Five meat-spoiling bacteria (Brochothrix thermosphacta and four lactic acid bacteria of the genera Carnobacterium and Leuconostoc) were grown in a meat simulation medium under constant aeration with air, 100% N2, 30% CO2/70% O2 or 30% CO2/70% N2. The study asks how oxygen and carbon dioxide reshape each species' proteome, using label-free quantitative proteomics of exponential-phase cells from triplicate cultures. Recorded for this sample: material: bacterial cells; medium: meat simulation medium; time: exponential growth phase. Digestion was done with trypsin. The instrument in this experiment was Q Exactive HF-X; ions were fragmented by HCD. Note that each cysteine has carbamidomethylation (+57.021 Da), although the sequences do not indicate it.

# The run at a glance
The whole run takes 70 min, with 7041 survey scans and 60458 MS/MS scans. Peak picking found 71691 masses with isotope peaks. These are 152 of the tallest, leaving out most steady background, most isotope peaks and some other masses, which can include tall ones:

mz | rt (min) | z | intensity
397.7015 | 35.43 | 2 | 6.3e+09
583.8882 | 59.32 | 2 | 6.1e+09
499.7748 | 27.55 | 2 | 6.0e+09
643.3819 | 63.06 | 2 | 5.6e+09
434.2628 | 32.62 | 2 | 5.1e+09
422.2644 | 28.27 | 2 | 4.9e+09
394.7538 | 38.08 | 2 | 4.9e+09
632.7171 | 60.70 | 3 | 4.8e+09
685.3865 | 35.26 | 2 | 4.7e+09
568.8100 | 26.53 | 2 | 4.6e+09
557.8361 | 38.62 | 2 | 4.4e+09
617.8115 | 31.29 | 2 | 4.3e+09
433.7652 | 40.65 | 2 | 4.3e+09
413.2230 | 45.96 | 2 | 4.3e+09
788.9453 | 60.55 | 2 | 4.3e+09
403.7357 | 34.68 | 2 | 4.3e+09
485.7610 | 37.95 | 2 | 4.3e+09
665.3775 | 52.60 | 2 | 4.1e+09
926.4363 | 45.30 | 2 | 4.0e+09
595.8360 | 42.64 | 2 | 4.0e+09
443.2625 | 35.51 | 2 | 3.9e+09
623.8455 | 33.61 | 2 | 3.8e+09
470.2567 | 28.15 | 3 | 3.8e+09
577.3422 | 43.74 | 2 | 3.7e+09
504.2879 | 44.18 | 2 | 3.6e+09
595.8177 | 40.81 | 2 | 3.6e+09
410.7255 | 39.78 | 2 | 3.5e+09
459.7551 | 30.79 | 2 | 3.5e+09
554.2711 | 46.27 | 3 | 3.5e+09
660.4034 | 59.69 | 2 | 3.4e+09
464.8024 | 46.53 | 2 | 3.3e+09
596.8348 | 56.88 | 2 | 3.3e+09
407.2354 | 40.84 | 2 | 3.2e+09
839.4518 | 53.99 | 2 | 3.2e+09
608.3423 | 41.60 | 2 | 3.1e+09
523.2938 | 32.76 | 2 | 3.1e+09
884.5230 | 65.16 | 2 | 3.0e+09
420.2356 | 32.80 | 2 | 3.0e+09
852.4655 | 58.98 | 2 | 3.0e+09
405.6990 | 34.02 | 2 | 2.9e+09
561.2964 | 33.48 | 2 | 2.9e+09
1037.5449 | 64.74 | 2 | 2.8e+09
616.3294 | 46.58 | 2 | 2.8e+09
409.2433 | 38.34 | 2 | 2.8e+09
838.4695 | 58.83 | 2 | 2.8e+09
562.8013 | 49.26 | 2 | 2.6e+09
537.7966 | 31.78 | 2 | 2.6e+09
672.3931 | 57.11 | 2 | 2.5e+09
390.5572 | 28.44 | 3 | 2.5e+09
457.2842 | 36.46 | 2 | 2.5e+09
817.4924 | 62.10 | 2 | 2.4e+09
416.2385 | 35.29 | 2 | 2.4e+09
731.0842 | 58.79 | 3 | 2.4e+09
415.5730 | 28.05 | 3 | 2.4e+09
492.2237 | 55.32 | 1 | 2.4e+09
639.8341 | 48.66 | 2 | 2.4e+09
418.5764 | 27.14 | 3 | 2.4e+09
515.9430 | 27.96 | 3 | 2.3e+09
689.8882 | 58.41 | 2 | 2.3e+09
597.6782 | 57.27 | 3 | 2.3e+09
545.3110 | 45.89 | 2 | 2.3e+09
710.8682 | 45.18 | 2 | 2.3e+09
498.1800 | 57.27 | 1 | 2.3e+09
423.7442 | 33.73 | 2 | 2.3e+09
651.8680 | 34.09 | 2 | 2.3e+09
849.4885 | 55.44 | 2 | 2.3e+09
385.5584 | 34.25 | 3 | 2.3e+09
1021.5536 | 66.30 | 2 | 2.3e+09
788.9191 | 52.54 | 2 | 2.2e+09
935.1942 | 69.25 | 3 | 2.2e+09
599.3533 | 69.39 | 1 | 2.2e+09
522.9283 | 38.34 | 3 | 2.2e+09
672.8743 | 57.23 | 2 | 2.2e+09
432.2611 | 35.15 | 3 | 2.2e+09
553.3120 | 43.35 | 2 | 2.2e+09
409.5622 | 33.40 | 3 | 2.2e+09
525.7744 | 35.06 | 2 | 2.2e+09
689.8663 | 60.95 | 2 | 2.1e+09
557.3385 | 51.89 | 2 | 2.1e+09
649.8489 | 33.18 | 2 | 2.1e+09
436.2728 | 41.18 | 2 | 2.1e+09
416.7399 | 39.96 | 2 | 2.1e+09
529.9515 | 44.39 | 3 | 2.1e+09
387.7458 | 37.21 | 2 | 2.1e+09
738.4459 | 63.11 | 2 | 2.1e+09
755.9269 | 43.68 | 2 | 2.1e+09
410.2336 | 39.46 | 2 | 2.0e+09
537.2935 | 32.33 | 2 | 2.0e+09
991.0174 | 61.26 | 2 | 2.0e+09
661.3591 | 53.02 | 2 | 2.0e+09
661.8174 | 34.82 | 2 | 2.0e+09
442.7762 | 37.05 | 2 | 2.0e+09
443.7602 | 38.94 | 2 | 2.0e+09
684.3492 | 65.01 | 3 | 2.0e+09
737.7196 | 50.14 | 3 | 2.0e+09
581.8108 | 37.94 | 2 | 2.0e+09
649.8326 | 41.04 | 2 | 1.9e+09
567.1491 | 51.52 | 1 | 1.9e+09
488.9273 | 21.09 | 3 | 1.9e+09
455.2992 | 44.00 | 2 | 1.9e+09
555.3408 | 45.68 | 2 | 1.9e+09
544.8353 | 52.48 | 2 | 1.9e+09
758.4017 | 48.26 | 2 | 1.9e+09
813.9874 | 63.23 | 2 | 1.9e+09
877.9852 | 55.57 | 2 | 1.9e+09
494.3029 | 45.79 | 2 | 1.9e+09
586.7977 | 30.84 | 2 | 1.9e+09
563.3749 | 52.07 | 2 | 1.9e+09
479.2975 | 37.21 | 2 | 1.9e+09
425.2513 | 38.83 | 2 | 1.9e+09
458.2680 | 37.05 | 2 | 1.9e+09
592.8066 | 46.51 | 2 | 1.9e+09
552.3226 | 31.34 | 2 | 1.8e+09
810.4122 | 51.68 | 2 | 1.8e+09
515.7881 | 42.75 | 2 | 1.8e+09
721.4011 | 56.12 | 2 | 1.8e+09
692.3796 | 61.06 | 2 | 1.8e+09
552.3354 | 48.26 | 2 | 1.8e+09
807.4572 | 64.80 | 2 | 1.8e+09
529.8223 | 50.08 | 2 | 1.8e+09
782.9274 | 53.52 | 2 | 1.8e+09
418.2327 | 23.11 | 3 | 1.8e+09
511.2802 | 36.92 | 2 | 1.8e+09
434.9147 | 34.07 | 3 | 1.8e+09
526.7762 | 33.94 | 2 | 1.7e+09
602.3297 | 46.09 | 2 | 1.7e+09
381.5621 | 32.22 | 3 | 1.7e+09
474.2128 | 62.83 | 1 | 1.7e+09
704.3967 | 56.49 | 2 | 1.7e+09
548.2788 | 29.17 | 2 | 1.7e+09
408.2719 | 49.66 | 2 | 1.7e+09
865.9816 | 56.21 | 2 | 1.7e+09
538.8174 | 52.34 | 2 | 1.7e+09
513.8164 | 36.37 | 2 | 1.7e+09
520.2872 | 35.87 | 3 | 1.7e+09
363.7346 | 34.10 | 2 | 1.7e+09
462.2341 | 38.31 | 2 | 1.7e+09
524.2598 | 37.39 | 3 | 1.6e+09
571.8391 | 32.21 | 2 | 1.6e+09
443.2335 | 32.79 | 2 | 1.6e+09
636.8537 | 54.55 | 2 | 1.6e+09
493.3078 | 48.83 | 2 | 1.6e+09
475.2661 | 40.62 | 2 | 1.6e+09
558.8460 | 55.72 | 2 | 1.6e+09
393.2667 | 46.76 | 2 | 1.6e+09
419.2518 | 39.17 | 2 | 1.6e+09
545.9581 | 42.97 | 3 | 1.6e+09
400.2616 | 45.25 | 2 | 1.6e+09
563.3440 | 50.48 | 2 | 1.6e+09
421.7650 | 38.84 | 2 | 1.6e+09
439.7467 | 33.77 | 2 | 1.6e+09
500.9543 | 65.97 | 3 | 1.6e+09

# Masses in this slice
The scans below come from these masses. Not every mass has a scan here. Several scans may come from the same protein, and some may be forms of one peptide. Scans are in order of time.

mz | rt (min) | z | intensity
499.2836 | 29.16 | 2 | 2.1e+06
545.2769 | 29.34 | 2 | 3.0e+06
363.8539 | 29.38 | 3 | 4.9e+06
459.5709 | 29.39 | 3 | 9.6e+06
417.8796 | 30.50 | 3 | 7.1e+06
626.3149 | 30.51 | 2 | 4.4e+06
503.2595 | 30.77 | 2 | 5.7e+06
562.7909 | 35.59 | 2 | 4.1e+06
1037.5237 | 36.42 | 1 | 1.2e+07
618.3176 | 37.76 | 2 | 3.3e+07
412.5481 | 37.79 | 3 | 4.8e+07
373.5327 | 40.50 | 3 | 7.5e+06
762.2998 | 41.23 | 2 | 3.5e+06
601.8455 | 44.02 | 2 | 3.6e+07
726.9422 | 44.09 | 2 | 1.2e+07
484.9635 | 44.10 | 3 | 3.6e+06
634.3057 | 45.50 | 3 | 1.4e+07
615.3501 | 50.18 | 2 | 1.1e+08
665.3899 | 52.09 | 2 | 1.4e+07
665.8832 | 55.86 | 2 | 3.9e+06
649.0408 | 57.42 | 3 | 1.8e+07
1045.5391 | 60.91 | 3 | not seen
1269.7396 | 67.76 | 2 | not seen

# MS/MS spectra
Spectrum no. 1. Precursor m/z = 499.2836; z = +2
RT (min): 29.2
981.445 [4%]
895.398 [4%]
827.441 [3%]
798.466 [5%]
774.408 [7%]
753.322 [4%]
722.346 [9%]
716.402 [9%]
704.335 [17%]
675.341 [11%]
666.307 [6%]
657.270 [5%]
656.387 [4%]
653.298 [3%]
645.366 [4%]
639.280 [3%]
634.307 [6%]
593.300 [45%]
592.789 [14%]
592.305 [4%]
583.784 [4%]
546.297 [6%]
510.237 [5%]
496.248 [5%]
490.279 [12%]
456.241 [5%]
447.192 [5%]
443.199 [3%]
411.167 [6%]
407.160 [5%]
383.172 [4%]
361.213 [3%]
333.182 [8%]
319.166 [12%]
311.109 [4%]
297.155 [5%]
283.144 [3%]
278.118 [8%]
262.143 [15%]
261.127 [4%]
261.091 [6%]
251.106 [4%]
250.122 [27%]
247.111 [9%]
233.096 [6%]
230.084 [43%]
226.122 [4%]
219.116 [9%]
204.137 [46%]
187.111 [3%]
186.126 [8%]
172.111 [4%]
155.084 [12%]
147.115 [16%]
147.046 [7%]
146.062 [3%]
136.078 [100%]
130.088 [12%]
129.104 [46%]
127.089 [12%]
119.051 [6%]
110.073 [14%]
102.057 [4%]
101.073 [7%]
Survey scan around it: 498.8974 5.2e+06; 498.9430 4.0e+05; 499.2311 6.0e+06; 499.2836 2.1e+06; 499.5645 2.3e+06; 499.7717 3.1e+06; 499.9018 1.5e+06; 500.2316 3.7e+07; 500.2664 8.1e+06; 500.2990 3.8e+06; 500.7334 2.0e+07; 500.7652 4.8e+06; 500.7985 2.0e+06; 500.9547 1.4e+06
Sequence: QAAAAYFKK
Assignment confidence: 50%
Alternative assignments: none found
Labelled peaks: 101.07 (a1+), 130.09 (y1-NH3+), 136.08 (Imm-Y), 147.12 (y1+), 172.11 (a2+), 490.28 (precursor-H2O++), 656.39 (y5+), 798.47 (y7+)

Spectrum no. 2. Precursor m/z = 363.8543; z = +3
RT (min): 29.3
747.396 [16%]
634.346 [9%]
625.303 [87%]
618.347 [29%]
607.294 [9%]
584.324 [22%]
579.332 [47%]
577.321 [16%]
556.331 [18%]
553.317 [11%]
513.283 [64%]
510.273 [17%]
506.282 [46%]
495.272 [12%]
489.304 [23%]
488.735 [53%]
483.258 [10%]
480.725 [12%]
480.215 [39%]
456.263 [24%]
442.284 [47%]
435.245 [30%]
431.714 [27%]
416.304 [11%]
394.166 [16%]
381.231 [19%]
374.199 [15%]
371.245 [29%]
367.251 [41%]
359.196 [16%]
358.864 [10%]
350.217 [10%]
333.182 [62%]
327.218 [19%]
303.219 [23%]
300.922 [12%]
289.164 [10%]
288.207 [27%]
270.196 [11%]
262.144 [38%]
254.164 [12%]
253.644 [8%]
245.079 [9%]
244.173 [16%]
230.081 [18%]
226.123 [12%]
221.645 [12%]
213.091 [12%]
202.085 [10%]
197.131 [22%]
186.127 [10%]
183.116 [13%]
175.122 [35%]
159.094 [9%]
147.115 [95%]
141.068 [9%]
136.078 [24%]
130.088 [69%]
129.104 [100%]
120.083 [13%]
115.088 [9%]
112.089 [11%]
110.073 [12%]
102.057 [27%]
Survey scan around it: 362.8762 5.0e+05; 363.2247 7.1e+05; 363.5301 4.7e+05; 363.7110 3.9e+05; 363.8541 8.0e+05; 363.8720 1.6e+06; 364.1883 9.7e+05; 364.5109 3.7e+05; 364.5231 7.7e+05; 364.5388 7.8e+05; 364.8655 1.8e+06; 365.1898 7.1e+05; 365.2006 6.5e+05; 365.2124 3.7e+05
Sequence: LNDEEWRK
Assignment confidence: 99%
Alternative assignments: none found
Labelled peaks: 102.06 (Imm-E), 112.09 (Imm-R-NH3), 129.10 (y1-H2O+), 130.09 (y1-NH3+), 147.12 (y1+), 159.09 (Imm-W), 303.22 (y2+), 374.20 (y5++), 431.71 (y6++), 488.74 (y7++), 489.30 (y3+), 618.35 (y4+), 747.40 (y5+)
Likely also present: RIGEGAAM(ox)LR [z=3] - 175.12 (y1+), 270.20 (b2+), 288.21 (y2+), 327.22 (b3+), 435.25 (y3+), 456.26 (b4+), 506.28 (y4+), 513.28 (b5+), 577.32 (y5+), 584.32 (b6+), 634.35 (y6+)

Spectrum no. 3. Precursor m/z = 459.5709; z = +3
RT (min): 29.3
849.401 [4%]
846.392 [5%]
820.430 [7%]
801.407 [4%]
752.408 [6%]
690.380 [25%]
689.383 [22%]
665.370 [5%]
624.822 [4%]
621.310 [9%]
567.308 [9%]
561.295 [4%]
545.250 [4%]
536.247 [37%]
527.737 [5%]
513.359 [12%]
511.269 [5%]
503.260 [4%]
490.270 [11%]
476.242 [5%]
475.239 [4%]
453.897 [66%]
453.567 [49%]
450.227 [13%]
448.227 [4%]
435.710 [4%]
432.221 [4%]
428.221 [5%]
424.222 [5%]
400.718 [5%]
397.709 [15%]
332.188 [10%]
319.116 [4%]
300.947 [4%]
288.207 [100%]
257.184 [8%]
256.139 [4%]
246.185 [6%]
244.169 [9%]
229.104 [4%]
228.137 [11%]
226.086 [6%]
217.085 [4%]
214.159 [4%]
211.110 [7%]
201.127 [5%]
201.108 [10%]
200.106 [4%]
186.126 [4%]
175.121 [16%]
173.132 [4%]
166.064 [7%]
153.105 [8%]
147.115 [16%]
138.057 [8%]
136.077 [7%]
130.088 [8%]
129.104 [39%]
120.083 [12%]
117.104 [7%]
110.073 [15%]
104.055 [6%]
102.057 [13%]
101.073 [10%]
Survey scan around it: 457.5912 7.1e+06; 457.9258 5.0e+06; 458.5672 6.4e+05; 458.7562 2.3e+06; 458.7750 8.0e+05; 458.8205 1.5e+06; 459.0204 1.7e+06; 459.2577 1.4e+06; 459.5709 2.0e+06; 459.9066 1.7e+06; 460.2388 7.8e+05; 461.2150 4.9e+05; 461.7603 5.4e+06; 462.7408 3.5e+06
Sequence: QDKRPMMSDIR
Assignment confidence: 99%
Alternative assignments: none found
Labelled peaks: 101.07 (a1+), 104.06 (Imm-M), 175.12 (y1+), 201.11 (int PM-CO), 226.09 (b2-H2O+), 229.10 (int PM), 256.14 (b4-NH3++), 288.21 (y2+), 435.71 (b7-NH3++), 453.57 (precursor-H2O+++), 453.90 (precursor-NH3+++), 490.27 (y4+), 503.26 (y8++), 511.27 (b4-NH3+), 536.25 (b9-H2O++), 545.25 (b9++), 567.31 (y9++), 621.31 (y5+), 624.82 (y10++), 849.40 (y7+)

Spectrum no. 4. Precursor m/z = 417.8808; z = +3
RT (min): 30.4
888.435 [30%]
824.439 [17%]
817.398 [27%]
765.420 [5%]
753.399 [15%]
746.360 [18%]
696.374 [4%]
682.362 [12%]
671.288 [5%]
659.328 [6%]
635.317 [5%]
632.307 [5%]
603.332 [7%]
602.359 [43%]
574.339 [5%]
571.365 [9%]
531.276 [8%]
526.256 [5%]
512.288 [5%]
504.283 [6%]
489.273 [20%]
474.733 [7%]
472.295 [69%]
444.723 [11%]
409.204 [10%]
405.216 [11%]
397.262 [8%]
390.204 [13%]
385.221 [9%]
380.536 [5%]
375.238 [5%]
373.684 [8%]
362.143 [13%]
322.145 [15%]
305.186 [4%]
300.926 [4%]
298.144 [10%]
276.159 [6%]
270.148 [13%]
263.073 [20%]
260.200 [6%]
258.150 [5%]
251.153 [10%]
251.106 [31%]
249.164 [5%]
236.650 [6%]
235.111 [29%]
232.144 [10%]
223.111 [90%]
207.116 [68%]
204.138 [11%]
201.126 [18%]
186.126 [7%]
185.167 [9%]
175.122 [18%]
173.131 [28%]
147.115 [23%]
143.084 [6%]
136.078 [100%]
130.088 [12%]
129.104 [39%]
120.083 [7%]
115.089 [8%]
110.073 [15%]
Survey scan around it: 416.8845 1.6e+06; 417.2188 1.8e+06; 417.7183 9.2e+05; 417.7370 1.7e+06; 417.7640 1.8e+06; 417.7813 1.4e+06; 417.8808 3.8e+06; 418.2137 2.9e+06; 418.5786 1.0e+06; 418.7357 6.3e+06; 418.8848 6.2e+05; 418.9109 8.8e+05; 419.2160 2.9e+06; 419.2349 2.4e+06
Sequence: ISYAASM(ox)DHLK
Assignment confidence: 99%
Alternative assignments: none found
Labelled peaks: 110.07 (Imm-H), 129.10 (y1-H2O+), 130.09 (y1-NH3+), 136.08 (Imm-Y), 147.12 (y1+), 173.13 (a2+), 201.13 (b2+), 260.20 (y2+), 322.15 (int SYA), 373.68 (y6++), 397.26 (y3+), 409.20 (y7++), 444.72 (y8++), 512.29 (y4+), 526.26 (y9++), 659.33 (y5+), 682.36 (y6-CH4SO+), 746.36 (y6+), 753.40 (y7-CH4SO+), 817.40 (y7+), 824.44 (y8-CH4SO+), 888.44 (y8+)
Likely also present: M(ox)DVPTVR [z=2] - 175.12 (y1+), 263.07 (b2+), 362.14 (b3+), 375.24 (y3+), 472.30 (y4+), 571.37 (y5+)

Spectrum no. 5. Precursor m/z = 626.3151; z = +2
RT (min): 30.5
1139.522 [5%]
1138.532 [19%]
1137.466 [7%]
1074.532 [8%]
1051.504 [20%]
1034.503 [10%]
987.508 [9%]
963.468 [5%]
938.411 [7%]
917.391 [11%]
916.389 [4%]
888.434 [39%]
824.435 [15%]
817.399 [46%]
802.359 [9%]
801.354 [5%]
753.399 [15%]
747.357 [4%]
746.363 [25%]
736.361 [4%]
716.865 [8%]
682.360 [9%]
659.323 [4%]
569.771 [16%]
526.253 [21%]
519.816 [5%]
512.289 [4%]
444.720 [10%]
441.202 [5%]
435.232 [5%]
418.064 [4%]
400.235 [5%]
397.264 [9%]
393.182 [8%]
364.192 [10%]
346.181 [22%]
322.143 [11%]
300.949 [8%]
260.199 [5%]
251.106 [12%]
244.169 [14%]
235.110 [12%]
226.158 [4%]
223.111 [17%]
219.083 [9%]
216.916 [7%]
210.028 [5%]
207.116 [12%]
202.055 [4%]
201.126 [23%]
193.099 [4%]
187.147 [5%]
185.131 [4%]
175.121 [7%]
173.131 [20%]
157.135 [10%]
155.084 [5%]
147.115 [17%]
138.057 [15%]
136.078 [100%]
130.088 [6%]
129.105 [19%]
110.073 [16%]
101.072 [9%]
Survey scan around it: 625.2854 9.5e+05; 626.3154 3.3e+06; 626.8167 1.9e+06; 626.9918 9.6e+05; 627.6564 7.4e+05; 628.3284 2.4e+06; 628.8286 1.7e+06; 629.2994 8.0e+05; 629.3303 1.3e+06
The same neutral mass as scan 4, at another charge and at about the same time. Shared peaks include scan 4's y3+, y4+, y5+, y6+, y7+, y8+, y8++ and y9++.
Sequence: ISYAASM(ox)DHLK
Assignment confidence: 99%
Alternative assignments: none found
Labelled peaks: 110.07 (Imm-H), 129.11 (y1-H2O+), 130.09 (y1-NH3+), 136.08 (Imm-Y), 147.12 (y1+), 173.13 (a2+), 201.13 (b2+), 207.12 (int YA-CO), 223.11 (int SY-CO), 235.11 (int YA), 251.11 (int SY), 260.20 (y2+), 322.14 (int SYA), 346.18 (b3-H2O+), 364.19 (b3+), 393.18 (int SYAA), 397.26 (y3+), 435.23 (b4+), 444.72 (y8++), 512.29 (y4+), 526.25 (y9++), 569.77 (y10++), 659.32 (y5+), 682.36 (y6-CH4SO+), 746.36 (y6+), 753.40 (y7-CH4SO+), 817.40 (y7+), 824.44 (y8-CH4SO+), 888.43 (y8+), 987.51 (y9-CH4SO+), 1051.50 (y9+), 1074.53 (y10-CH4SO+), 1138.53 (y10+)

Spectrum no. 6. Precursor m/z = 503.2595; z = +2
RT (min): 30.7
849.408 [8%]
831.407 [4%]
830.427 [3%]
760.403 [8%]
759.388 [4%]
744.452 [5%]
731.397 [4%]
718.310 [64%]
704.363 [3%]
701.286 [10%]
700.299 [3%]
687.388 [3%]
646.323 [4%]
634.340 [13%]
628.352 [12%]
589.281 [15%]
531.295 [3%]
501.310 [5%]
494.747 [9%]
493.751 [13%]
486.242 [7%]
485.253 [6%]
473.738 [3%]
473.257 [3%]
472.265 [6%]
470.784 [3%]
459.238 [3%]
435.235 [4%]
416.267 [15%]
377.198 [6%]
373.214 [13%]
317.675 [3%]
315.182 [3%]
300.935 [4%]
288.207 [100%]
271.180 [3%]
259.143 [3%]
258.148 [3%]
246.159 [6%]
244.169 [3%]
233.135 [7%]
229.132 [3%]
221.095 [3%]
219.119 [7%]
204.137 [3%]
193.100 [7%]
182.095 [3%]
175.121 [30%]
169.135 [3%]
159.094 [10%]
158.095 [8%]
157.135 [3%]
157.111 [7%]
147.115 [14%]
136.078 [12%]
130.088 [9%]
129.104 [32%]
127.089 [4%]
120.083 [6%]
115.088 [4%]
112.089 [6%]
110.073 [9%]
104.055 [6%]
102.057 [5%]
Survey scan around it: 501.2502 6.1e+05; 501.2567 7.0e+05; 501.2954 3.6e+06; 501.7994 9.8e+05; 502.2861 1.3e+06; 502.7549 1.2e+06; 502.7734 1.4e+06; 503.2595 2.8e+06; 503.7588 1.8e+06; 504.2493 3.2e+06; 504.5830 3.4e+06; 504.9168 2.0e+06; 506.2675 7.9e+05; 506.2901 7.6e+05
Sequence: no peptide assigned

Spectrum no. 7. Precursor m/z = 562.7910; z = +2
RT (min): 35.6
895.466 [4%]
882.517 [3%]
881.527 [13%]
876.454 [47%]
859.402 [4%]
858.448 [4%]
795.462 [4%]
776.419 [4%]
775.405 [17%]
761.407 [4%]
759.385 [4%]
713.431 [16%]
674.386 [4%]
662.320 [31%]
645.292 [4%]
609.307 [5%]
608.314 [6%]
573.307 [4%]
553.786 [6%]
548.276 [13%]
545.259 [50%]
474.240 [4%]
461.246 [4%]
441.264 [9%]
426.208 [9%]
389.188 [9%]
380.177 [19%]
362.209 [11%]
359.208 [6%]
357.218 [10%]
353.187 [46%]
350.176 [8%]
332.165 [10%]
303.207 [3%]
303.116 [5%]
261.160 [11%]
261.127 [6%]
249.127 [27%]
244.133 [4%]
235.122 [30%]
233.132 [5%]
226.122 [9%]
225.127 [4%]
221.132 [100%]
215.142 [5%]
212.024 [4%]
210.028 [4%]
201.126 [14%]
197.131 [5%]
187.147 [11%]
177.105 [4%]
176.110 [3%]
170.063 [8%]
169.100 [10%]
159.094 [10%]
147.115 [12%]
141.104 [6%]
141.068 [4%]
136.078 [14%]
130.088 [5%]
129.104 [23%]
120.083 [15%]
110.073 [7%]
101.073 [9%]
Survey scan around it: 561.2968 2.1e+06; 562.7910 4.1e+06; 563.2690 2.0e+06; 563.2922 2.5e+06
Sequence: TFTINGETNK
Assignment confidence: 99%
Alternative assignments: none found
Labelled peaks: 120.08 (Imm-F), 129.10 (y1-H2O+), 130.09 (y1-NH3+), 147.12 (y1+), 187.15 (int TI-CO), 197.13 (int TI-H2O), 215.14 (int TI), 221.13 (a2+), 244.13 (y2-NH3+), 249.13 (b2+), 261.16 (y2+), 332.17 (b3-H2O+), 350.18 (b3+), 362.21 (y3+), 548.28 (y5+), 553.79 (precursor-H2O++), 645.29 (y6-NH3+), 662.32 (y6+), 775.41 (y7+), 858.45 (y8-H2O+), 876.45 (y8+)

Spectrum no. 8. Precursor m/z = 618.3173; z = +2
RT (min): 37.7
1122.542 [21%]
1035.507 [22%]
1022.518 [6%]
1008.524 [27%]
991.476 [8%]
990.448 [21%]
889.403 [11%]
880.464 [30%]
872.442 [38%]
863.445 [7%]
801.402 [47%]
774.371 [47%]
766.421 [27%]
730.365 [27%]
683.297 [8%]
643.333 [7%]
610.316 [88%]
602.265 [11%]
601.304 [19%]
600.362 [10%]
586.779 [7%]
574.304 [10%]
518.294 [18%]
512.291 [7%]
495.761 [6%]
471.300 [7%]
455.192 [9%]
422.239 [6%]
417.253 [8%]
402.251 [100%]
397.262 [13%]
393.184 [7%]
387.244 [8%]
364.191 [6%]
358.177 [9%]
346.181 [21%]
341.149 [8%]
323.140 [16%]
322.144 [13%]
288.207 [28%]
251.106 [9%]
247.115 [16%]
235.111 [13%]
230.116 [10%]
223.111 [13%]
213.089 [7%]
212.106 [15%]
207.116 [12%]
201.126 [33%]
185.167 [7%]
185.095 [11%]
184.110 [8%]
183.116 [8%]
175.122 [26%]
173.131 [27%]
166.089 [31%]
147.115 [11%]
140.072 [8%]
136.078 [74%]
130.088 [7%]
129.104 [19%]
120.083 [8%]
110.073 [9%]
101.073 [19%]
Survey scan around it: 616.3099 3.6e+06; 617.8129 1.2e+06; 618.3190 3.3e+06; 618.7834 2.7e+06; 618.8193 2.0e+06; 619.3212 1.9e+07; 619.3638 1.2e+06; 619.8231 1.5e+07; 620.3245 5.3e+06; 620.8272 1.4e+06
Relative to scan 5, the neutral mass is about 16.00 Da lighter. Shared peaks include that scan's b2+, b3+, y1+, y3+ and y4+. Shifted by that mass: that scan's y5+ to 643.33, y6+ to 730.37, y7+ to 801.40, y8+ to 872.44, y9+ to 1035.51.
Sequence: ISYAASMDHLK
Assignment confidence: 99%
Alternative assignments: none found
Labelled peaks: 110.07 (Imm-H), 129.10 (y1-H2O+), 130.09 (y1-NH3+), 136.08 (Imm-Y), 147.12 (y1+), 173.13 (a2+), 183.12 (b2-H2O+), 201.13 (b2+), 212.11 (int AAS-H2O), 230.12 (int AAS), 322.14 (int SYA), 346.18 (b3-H2O+), 364.19 (b3+), 393.18 (int SYAA), 397.26 (y3+), 512.29 (y4+), 643.33 (y5+), 730.37 (y6+), 801.40 (y7+), 872.44 (y8+), 1035.51 (y9+), 1122.54 (y10+)

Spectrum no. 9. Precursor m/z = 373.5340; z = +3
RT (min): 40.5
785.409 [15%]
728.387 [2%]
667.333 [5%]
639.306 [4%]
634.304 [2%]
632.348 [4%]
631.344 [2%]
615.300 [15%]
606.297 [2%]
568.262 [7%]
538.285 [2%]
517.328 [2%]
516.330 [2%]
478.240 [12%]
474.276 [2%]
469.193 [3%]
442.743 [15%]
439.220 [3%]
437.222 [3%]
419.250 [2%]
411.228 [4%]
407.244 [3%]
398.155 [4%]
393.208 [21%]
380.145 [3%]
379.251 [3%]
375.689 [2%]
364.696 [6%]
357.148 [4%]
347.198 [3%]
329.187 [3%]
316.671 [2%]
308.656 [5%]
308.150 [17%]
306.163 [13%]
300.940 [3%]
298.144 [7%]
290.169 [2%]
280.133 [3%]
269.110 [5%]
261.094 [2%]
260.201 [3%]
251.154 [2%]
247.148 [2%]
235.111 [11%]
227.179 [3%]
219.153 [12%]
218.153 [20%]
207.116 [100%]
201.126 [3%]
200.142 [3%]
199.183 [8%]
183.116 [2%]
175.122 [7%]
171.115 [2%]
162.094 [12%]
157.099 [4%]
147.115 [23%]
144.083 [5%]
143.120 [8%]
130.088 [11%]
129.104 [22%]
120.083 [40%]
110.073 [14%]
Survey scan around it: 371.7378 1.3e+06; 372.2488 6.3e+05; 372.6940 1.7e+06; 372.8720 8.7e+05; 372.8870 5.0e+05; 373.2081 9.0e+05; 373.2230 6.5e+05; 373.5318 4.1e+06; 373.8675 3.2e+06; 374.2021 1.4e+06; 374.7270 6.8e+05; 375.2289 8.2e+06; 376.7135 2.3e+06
Sequence: SFVGLHMEAK
Assignment confidence: 99%
Alternative assignments: none found
Labelled peaks: 110.07 (Imm-H), 120.08 (Imm-F), 129.10 (y1-H2O+), 130.09 (y1-NH3+), 143.12 (int GL-CO), 147.12 (y1+), 157.10 (int VG), 171.12 (int GL), 200.14 (y2-H2O+), 201.13 (y2-NH3+), 207.12 (a2+), 218.15 (y2+), 219.15 (int FV-CO), 235.11 (b2+), 247.15 (int FV), 251.15 (int LH), 261.09 (int ME), 269.11 (int HM), 329.19 (y3-H2O+), 347.20 (y3+), 364.70 (y6++), 380.15 (int HME-H2O), 393.21 (y7++), 398.16 (int HME), 407.24 (int VGLH), 439.22 (int GLHM), 442.74 (y8++), 469.19 (int HMEA), 478.24 (y4+), 615.30 (y5+), 728.39 (y6+), 785.41 (y7+)

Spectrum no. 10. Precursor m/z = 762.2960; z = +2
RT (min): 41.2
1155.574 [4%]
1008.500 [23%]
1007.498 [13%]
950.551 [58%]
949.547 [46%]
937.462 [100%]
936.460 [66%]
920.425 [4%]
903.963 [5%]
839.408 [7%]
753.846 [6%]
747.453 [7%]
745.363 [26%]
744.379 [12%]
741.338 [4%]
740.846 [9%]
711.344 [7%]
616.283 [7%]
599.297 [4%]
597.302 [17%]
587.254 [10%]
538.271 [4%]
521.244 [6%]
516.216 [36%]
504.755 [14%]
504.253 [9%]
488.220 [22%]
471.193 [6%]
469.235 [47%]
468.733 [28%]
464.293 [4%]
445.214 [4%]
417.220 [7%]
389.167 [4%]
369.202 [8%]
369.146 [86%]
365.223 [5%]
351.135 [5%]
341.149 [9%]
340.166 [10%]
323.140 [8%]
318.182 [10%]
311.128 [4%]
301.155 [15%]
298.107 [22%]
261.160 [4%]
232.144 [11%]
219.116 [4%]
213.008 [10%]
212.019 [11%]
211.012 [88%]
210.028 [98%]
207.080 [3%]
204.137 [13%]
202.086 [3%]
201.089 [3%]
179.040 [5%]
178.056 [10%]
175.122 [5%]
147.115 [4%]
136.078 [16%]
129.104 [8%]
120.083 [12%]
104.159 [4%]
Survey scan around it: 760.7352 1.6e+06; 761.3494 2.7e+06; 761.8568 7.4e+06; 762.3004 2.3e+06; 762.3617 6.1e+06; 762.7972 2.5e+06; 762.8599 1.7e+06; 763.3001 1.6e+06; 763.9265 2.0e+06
Sequence: unidentified

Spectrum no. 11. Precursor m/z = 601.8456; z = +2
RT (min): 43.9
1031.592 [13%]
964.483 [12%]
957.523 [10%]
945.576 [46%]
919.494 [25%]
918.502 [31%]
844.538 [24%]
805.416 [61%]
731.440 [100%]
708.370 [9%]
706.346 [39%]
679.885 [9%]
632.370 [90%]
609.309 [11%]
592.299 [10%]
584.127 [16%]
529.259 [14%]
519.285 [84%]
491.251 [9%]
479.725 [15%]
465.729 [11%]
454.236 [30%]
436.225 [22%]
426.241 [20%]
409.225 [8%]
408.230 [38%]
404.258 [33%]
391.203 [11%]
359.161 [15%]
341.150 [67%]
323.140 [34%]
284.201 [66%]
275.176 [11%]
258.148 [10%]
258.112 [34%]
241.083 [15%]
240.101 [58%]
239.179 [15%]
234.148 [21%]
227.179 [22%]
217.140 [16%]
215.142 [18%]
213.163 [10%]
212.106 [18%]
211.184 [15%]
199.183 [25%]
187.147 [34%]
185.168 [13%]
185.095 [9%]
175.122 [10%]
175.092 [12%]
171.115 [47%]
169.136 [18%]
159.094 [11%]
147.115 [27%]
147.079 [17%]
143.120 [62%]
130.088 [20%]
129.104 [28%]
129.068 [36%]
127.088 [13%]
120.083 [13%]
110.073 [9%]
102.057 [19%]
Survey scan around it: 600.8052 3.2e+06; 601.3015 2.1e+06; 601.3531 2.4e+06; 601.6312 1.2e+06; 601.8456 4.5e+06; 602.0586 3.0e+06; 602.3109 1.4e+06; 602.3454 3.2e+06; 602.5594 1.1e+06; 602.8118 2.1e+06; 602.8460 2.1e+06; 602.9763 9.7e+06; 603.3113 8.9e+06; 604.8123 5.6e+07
Sequence: EQTIVLN(deam)GLSK
Assignment confidence: 99%
Alternative assignments: none found
Labelled peaks: 102.06 (a1+), 129.10 (y1-H2O+), 130.09 (y1-NH3+), 147.12 (y1+), 234.15 (y2+), 240.10 (b2-H2O+), 241.08 (b2-NH3+), 258.11 (b2+), 258.15 (int GLS), 341.15 (b3-H2O+), 359.16 (b3+), 404.26 (y4+), 454.24 (b4-H2O+), 519.29 (y5+), 632.37 (y6+), 731.44 (y7+), 945.58 (y9+)

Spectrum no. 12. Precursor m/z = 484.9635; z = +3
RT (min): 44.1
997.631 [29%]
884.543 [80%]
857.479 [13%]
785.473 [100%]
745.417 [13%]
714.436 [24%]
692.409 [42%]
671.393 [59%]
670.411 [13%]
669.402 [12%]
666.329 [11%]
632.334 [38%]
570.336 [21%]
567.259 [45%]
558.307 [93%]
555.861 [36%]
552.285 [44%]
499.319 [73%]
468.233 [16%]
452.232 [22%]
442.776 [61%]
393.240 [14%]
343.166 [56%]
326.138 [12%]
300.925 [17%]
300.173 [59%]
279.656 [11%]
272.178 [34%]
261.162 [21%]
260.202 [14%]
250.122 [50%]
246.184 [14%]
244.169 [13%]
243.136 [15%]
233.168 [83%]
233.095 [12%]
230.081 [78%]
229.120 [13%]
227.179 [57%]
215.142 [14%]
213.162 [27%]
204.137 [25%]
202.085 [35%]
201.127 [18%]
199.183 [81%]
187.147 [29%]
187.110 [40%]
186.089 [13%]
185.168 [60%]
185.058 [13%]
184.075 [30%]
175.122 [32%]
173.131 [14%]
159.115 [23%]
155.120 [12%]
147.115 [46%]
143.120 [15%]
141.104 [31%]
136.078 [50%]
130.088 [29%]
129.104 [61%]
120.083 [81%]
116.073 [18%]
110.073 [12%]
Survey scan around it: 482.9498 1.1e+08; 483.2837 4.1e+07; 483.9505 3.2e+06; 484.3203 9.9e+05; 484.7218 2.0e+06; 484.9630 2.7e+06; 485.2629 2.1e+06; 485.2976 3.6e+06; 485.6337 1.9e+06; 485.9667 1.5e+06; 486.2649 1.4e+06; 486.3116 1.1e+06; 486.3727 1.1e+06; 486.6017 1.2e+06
Sequence: NDLIIVAARPSVGK
Assignment confidence: 99%
Alternative assignments: none found
Labelled peaks: 129.10 (y1-H2O+), 130.09 (y1-NH3+), 147.12 (y1+), 187.11 (y2-NH3+), 202.09 (a2+), 204.14 (y2+), 230.08 (b2+), 326.14 (b3-NH3+), 343.17 (b3+), 393.24 (y8++), 442.78 (y9++), 499.32 (y10++), 555.86 (y11++), 714.44 (y7+), 785.47 (y8+), 884.54 (y9+), 997.63 (y10+)

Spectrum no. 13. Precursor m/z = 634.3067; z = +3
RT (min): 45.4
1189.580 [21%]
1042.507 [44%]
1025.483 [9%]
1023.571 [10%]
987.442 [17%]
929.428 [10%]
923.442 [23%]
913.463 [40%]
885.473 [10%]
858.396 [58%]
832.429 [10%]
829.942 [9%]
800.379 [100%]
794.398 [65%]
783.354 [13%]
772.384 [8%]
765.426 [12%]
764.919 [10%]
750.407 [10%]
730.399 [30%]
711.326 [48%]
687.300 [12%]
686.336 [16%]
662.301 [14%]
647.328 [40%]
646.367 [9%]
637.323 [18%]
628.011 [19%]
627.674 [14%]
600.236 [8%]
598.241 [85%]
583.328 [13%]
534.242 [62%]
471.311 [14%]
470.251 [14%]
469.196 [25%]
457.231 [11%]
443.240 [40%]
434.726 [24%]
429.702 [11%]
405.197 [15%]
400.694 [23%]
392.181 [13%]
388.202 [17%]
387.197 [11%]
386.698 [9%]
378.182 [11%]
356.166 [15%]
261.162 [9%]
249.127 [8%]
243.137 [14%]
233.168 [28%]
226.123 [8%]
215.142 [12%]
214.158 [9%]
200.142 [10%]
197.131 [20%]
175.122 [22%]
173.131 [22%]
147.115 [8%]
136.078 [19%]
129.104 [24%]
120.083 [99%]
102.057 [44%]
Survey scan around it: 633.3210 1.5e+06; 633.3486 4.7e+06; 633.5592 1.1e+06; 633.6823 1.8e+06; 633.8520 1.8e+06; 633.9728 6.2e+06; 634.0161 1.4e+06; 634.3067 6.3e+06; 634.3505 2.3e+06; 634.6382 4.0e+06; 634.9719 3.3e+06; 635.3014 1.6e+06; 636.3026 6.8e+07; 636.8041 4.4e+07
Sequence: not identified

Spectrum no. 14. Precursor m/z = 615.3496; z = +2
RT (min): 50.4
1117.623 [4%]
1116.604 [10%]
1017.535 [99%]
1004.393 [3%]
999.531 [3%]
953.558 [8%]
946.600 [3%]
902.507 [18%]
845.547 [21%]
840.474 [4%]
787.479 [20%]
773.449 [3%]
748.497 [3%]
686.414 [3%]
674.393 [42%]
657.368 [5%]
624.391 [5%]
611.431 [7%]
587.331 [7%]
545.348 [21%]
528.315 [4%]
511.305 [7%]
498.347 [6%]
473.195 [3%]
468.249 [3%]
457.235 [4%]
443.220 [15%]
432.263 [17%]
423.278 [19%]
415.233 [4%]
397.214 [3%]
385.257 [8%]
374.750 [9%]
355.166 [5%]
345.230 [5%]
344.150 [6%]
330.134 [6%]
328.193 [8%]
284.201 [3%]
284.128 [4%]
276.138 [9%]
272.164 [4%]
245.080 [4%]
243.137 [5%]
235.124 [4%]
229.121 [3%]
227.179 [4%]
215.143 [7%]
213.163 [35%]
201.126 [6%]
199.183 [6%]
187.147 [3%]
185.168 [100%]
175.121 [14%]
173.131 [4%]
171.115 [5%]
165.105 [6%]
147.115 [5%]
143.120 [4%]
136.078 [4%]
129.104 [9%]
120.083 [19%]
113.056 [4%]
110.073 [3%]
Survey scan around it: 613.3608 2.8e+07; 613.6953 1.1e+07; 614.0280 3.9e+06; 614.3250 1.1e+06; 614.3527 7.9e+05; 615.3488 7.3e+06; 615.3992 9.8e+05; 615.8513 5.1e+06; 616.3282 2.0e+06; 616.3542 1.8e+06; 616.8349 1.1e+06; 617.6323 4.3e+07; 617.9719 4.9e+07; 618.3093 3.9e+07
Sequence: LVDDIEISGIR
Assignment confidence: 99%
Alternative assignments: none found
Labelled peaks: 173.13 (int IS-CO), 175.12 (y1+), 185.17 (a2+), 201.13 (int IS), 213.16 (b2+), 215.14 (int IE-CO), 229.12 (int DI), 243.14 (int IE), 328.19 (b3+), 330.13 (int VDD), 344.15 (int DDI), 345.23 (y3+), 415.23 (y4-NH3+), 432.26 (y4+), 443.22 (b4+), 473.20 (int DDIE), 545.35 (y5+), 657.37 (y6-NH3+), 674.39 (y6+), 787.48 (y7+), 902.51 (y8+), 999.53 (y9-H2O+), 1017.54 (y9+), 1116.60 (y10+)
Likely also present: LGITPHIIPIR [z=2] - 171.12 (b2+), 284.20 (b3+), 498.35 (y4+), 611.43 (y5+), 748.50 (y6+), 845.55 (y7+), 946.60 (y8+)

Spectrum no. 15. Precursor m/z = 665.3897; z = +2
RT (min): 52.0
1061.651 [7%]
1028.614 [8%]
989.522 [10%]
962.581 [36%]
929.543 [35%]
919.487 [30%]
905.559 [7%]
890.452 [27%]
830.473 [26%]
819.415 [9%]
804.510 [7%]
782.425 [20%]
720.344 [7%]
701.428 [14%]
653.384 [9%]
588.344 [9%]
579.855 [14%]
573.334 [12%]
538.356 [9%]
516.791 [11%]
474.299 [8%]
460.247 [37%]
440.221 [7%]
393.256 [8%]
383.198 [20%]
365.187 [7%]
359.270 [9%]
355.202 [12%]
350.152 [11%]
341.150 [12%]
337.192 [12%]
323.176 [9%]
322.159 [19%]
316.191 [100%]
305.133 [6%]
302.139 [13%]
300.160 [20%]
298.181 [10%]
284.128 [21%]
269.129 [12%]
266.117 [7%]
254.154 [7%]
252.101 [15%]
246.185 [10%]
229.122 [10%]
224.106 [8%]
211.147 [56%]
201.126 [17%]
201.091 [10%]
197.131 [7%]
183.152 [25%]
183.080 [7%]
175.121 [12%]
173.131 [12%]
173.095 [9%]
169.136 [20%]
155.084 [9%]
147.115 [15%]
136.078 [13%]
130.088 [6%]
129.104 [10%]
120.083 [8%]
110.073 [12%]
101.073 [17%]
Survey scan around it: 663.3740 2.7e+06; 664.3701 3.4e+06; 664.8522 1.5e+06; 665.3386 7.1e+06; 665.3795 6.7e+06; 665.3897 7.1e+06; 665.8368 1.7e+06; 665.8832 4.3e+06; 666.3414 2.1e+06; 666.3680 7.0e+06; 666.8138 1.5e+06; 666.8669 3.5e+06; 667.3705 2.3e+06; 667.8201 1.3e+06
Sequence: NGPVGTVQLAFVK
Assignment confidence: 99%
Alternative assignments: none found
Labelled peaks: 101.07 (Imm-Q), 120.08 (Imm-F), 129.10 (y1-H2O+), 130.09 (y1-NH3+), 147.12 (y1+), 246.19 (y2+), 252.10 (b3-NH3+), 269.13 (b3+), 393.26 (y3+), 579.86 (y11++), 804.51 (y7+), 905.56 (y8+), 962.58 (y9+), 1061.65 (y10+)
Likely also present: EATVVELNDLVK [z=2] - 201.09 (b2+), 302.14 (b3+), 359.27 (y3+), 474.30 (y4+), 588.34 (y5+), 701.43 (y6+), 830.47 (y7+), 929.54 (y8+), 1028.61 (y9+)

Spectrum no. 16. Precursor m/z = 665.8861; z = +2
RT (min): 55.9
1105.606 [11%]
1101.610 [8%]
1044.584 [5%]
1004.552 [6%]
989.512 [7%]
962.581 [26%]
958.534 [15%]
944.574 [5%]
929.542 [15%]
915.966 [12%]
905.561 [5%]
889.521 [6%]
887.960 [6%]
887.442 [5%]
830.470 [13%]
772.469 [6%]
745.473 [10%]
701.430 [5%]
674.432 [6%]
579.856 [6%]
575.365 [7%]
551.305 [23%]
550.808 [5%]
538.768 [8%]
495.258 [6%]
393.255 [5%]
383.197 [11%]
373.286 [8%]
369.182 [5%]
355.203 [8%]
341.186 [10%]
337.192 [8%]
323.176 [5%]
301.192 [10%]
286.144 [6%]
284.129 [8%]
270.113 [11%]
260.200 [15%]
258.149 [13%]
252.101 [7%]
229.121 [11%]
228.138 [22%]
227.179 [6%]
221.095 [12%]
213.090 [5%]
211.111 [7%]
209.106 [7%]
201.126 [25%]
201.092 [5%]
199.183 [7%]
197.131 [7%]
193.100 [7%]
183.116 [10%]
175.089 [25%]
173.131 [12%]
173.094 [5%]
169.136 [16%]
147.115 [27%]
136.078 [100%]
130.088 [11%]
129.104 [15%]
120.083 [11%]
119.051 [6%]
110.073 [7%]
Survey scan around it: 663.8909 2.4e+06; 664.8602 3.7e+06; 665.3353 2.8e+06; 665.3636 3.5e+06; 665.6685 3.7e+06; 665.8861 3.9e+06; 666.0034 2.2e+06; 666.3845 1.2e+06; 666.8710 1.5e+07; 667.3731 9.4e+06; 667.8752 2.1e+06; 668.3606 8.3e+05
Relative to scan 15, the neutral mass is about 0.99 Da heavier. The peaks in common include that scan's y1+, y3+, y8+, y9+ and y11++.
Sequence: N(deam)GPVGTVQLAFVK
Assignment confidence: 98%
Alternative assignments: none found
Labelled peaks: 120.08 (Imm-F), 129.10 (y1-H2O+), 130.09 (y1-NH3+), 147.12 (y1+), 252.10 (b3-H2O+), 270.11 (b3+), 341.19 (a4+), 369.18 (b4+), 393.26 (y3+), 579.86 (y11++), 905.56 (y8+), 944.57 (y9-H2O+), 962.58 (y9+)

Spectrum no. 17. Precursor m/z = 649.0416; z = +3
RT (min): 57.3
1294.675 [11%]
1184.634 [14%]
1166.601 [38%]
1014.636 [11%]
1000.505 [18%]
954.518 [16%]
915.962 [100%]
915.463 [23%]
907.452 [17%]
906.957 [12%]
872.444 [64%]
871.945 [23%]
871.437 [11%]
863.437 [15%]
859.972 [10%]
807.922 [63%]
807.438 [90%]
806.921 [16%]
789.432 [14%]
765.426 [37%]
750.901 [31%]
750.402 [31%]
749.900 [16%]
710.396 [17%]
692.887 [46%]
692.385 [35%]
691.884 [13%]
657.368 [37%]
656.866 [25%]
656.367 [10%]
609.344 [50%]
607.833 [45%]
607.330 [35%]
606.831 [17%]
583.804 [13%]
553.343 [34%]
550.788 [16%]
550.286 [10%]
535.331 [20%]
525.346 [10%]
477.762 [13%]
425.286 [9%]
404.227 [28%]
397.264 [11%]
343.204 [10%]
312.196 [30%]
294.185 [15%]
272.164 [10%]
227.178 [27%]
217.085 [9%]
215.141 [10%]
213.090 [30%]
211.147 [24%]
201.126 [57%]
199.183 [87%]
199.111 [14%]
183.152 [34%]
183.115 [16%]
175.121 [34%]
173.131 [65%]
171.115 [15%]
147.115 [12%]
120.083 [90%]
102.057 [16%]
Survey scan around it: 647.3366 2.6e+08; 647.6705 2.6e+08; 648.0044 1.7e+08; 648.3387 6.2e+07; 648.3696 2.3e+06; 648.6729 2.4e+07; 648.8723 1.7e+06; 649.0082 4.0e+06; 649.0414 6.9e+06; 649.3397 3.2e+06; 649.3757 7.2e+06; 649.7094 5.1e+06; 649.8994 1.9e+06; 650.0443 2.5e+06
Sequence: IIPLTLGAPDFPTPDHIK
Assignment confidence: 90%
Alternative assignments: none found
Labelled peaks: 120.08 (Imm-F), 147.12 (y1+), 199.18 (a2+), 227.18 (b2+), 272.16 (int TLG), 294.19 (int PLT-H2O), 312.20 (int PLT), 343.20 (int TLGA), 397.26 (y3+), 404.23 (y7++), 477.76 (y8++), 553.34 (int PLTLGA), 583.80 (y10++), 609.34 (y5+), 692.39 (y6-H2O+), 710.40 (y6+), 789.43 (y7-H2O+), 859.97 (y16++), 954.52 (y8+), 1166.60 (y10+)

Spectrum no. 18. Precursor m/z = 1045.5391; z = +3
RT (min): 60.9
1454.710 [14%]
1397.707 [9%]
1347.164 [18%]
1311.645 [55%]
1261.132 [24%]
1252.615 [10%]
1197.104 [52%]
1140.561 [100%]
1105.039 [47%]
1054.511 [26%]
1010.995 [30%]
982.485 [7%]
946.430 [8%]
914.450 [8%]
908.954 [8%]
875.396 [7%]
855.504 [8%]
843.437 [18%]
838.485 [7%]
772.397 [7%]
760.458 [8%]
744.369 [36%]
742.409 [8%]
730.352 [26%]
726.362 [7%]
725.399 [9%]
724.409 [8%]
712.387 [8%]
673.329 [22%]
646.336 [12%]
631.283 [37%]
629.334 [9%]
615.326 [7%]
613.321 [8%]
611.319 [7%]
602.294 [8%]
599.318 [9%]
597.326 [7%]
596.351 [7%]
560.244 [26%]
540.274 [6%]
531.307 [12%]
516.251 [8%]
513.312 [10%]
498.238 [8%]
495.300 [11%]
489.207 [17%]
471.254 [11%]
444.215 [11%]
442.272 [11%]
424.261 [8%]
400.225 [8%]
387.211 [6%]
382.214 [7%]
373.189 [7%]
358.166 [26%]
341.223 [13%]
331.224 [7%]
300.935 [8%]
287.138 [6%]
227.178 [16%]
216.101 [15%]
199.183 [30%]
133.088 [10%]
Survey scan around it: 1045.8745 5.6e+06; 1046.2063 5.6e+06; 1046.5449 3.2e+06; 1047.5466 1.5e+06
Sequence: LINTATQIATSGFANEETVEALVDDAERR
Assignment confidence: 99%
Alternative assignments: none found
Labelled peaks: 199.18 (a2+), 216.10 (int NT), 227.18 (b2+), 287.14 (int NTA), 331.22 (y2+), 341.22 (b3+), 400.23 (int INTA), 424.26 (b4-H2O+), 442.27 (b4+), 495.30 (b5-H2O+), 513.31 (b5+), 531.31 (y4+), 596.35 (b6-H2O+), 597.33 (b6-NH3+), 646.34 (y5+), 724.41 (b7-H2O+), 725.40 (b7-NH3+), 838.49 (b8-NH3+), 855.50 (b8+), 908.95 (y16++), 982.49 (y17++), 1011.00 (y18++), 1054.51 (y19++), 1105.04 (y20++), 1140.56 (y21++), 1197.10 (y22++), 1252.62 (y23-NH3++), 1261.13 (y23++), 1311.65 (y24++), 1347.16 (y25++), 1397.71 (y26++), 1454.71 (y27++)

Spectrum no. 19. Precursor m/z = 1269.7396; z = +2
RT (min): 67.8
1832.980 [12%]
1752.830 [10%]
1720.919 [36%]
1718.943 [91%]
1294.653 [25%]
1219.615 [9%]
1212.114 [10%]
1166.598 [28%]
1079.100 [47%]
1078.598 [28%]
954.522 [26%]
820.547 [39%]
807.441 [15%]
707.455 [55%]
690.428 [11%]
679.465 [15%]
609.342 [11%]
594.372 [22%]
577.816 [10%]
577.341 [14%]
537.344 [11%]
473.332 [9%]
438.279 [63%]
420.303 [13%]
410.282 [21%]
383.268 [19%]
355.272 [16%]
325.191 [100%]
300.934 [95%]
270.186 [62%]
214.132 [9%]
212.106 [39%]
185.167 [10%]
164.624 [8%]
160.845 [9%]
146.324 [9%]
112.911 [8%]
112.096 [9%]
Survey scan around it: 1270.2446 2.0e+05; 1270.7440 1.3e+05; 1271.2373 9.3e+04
Compared with scan 17, this peptide measures about 593.36 Da heavier. Recurring here: scan 17's y5+, y8+ and y10+. Shifted by that mass: scan 17's b2+ to 820.55 (b8+ here).
Sequence: VGIIPNIIPLTLGAPDFPTPDHIK
Assignment confidence: 90%
Alternative assignments: none found
Labelled peaks: 212.11 (int PN), 270.19 (b3+), 325.19 (int IPN), 355.27 (a4+), 383.27 (b4+), 438.28 (int IIPN), 577.34 (b6-NH3+), 594.37 (b6+), 609.34 (y5+), 690.43 (b7-NH3+), 707.46 (b7+), 807.44 (y7+), 820.55 (b8+), 954.52 (y8+), 1078.60 (y20++), 1079.10 (y20++ M+1), 1166.60 (y10+), 1219.62 (y11-H2O+), 1294.65 (y12+), 1718.94 (y16+)

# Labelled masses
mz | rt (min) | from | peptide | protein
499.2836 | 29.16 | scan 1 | QAAAAYFKK (only a guess) | dapX, if the peptide is right
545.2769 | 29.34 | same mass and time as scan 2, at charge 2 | LNDEEWRK | dnaC
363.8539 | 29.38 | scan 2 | LNDEEWRK | dnaC
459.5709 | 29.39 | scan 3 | QDKRPMMSDIR | dnaC
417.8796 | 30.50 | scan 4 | ISYAASM(ox)DHLK | dapX
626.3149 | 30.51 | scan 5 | ISYAASM(ox)DHLK | dapX
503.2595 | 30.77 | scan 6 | no label | -
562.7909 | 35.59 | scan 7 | TFTINGETNK | Phage tail protein (A0A1D2K9D6)
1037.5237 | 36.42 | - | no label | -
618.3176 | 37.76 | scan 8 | ISYAASMDHLK | dapX
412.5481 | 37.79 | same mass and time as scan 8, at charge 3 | ISYAASMDHLK | dapX
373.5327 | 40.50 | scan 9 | SFVGLHMEAK | iolR
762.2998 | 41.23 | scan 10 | no label | -
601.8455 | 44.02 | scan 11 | EQTIVLN(deam)GLSK | dapX
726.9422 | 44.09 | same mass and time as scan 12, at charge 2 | NDLIIVAARPSVGK | dnaC
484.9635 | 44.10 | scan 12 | NDLIIVAARPSVGK | dnaC
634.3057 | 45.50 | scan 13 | no label | -
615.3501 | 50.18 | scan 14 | LVDDIEISGIR | dapX
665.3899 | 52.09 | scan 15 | NGPVGTVQLAFVK | dnaC
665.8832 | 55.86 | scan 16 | N(deam)GPVGTVQLAFVK | dnaC
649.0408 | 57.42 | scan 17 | IIPLTLGAPDFPTPDHIK | dapX
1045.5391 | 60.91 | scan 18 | LINTATQIATSGFANEETVEALVDDAERR | dnaC
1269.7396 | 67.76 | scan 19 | VGIIPNIIPLTLGAPDFPTPDHIK | dapX

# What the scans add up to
- Scans 2, 3, 12, 15, 16 and 18: 5 peptides of Replicative DNA helicase (dnaC, A0A1D2LGJ3). These scans cover residues 116-144, 201-214, 266-273, 370-380 and 422-434 of its 454 residues.
- Scans 4, 5, 8, 11, 14, 17 and 19: 5 peptides of Aminotransferase (dapX, A0A2X0QQA9). These scans cover residues 8-18, 24-47, 221-231 and 360-370 of its 384 residues. Scan 1 may belong here too.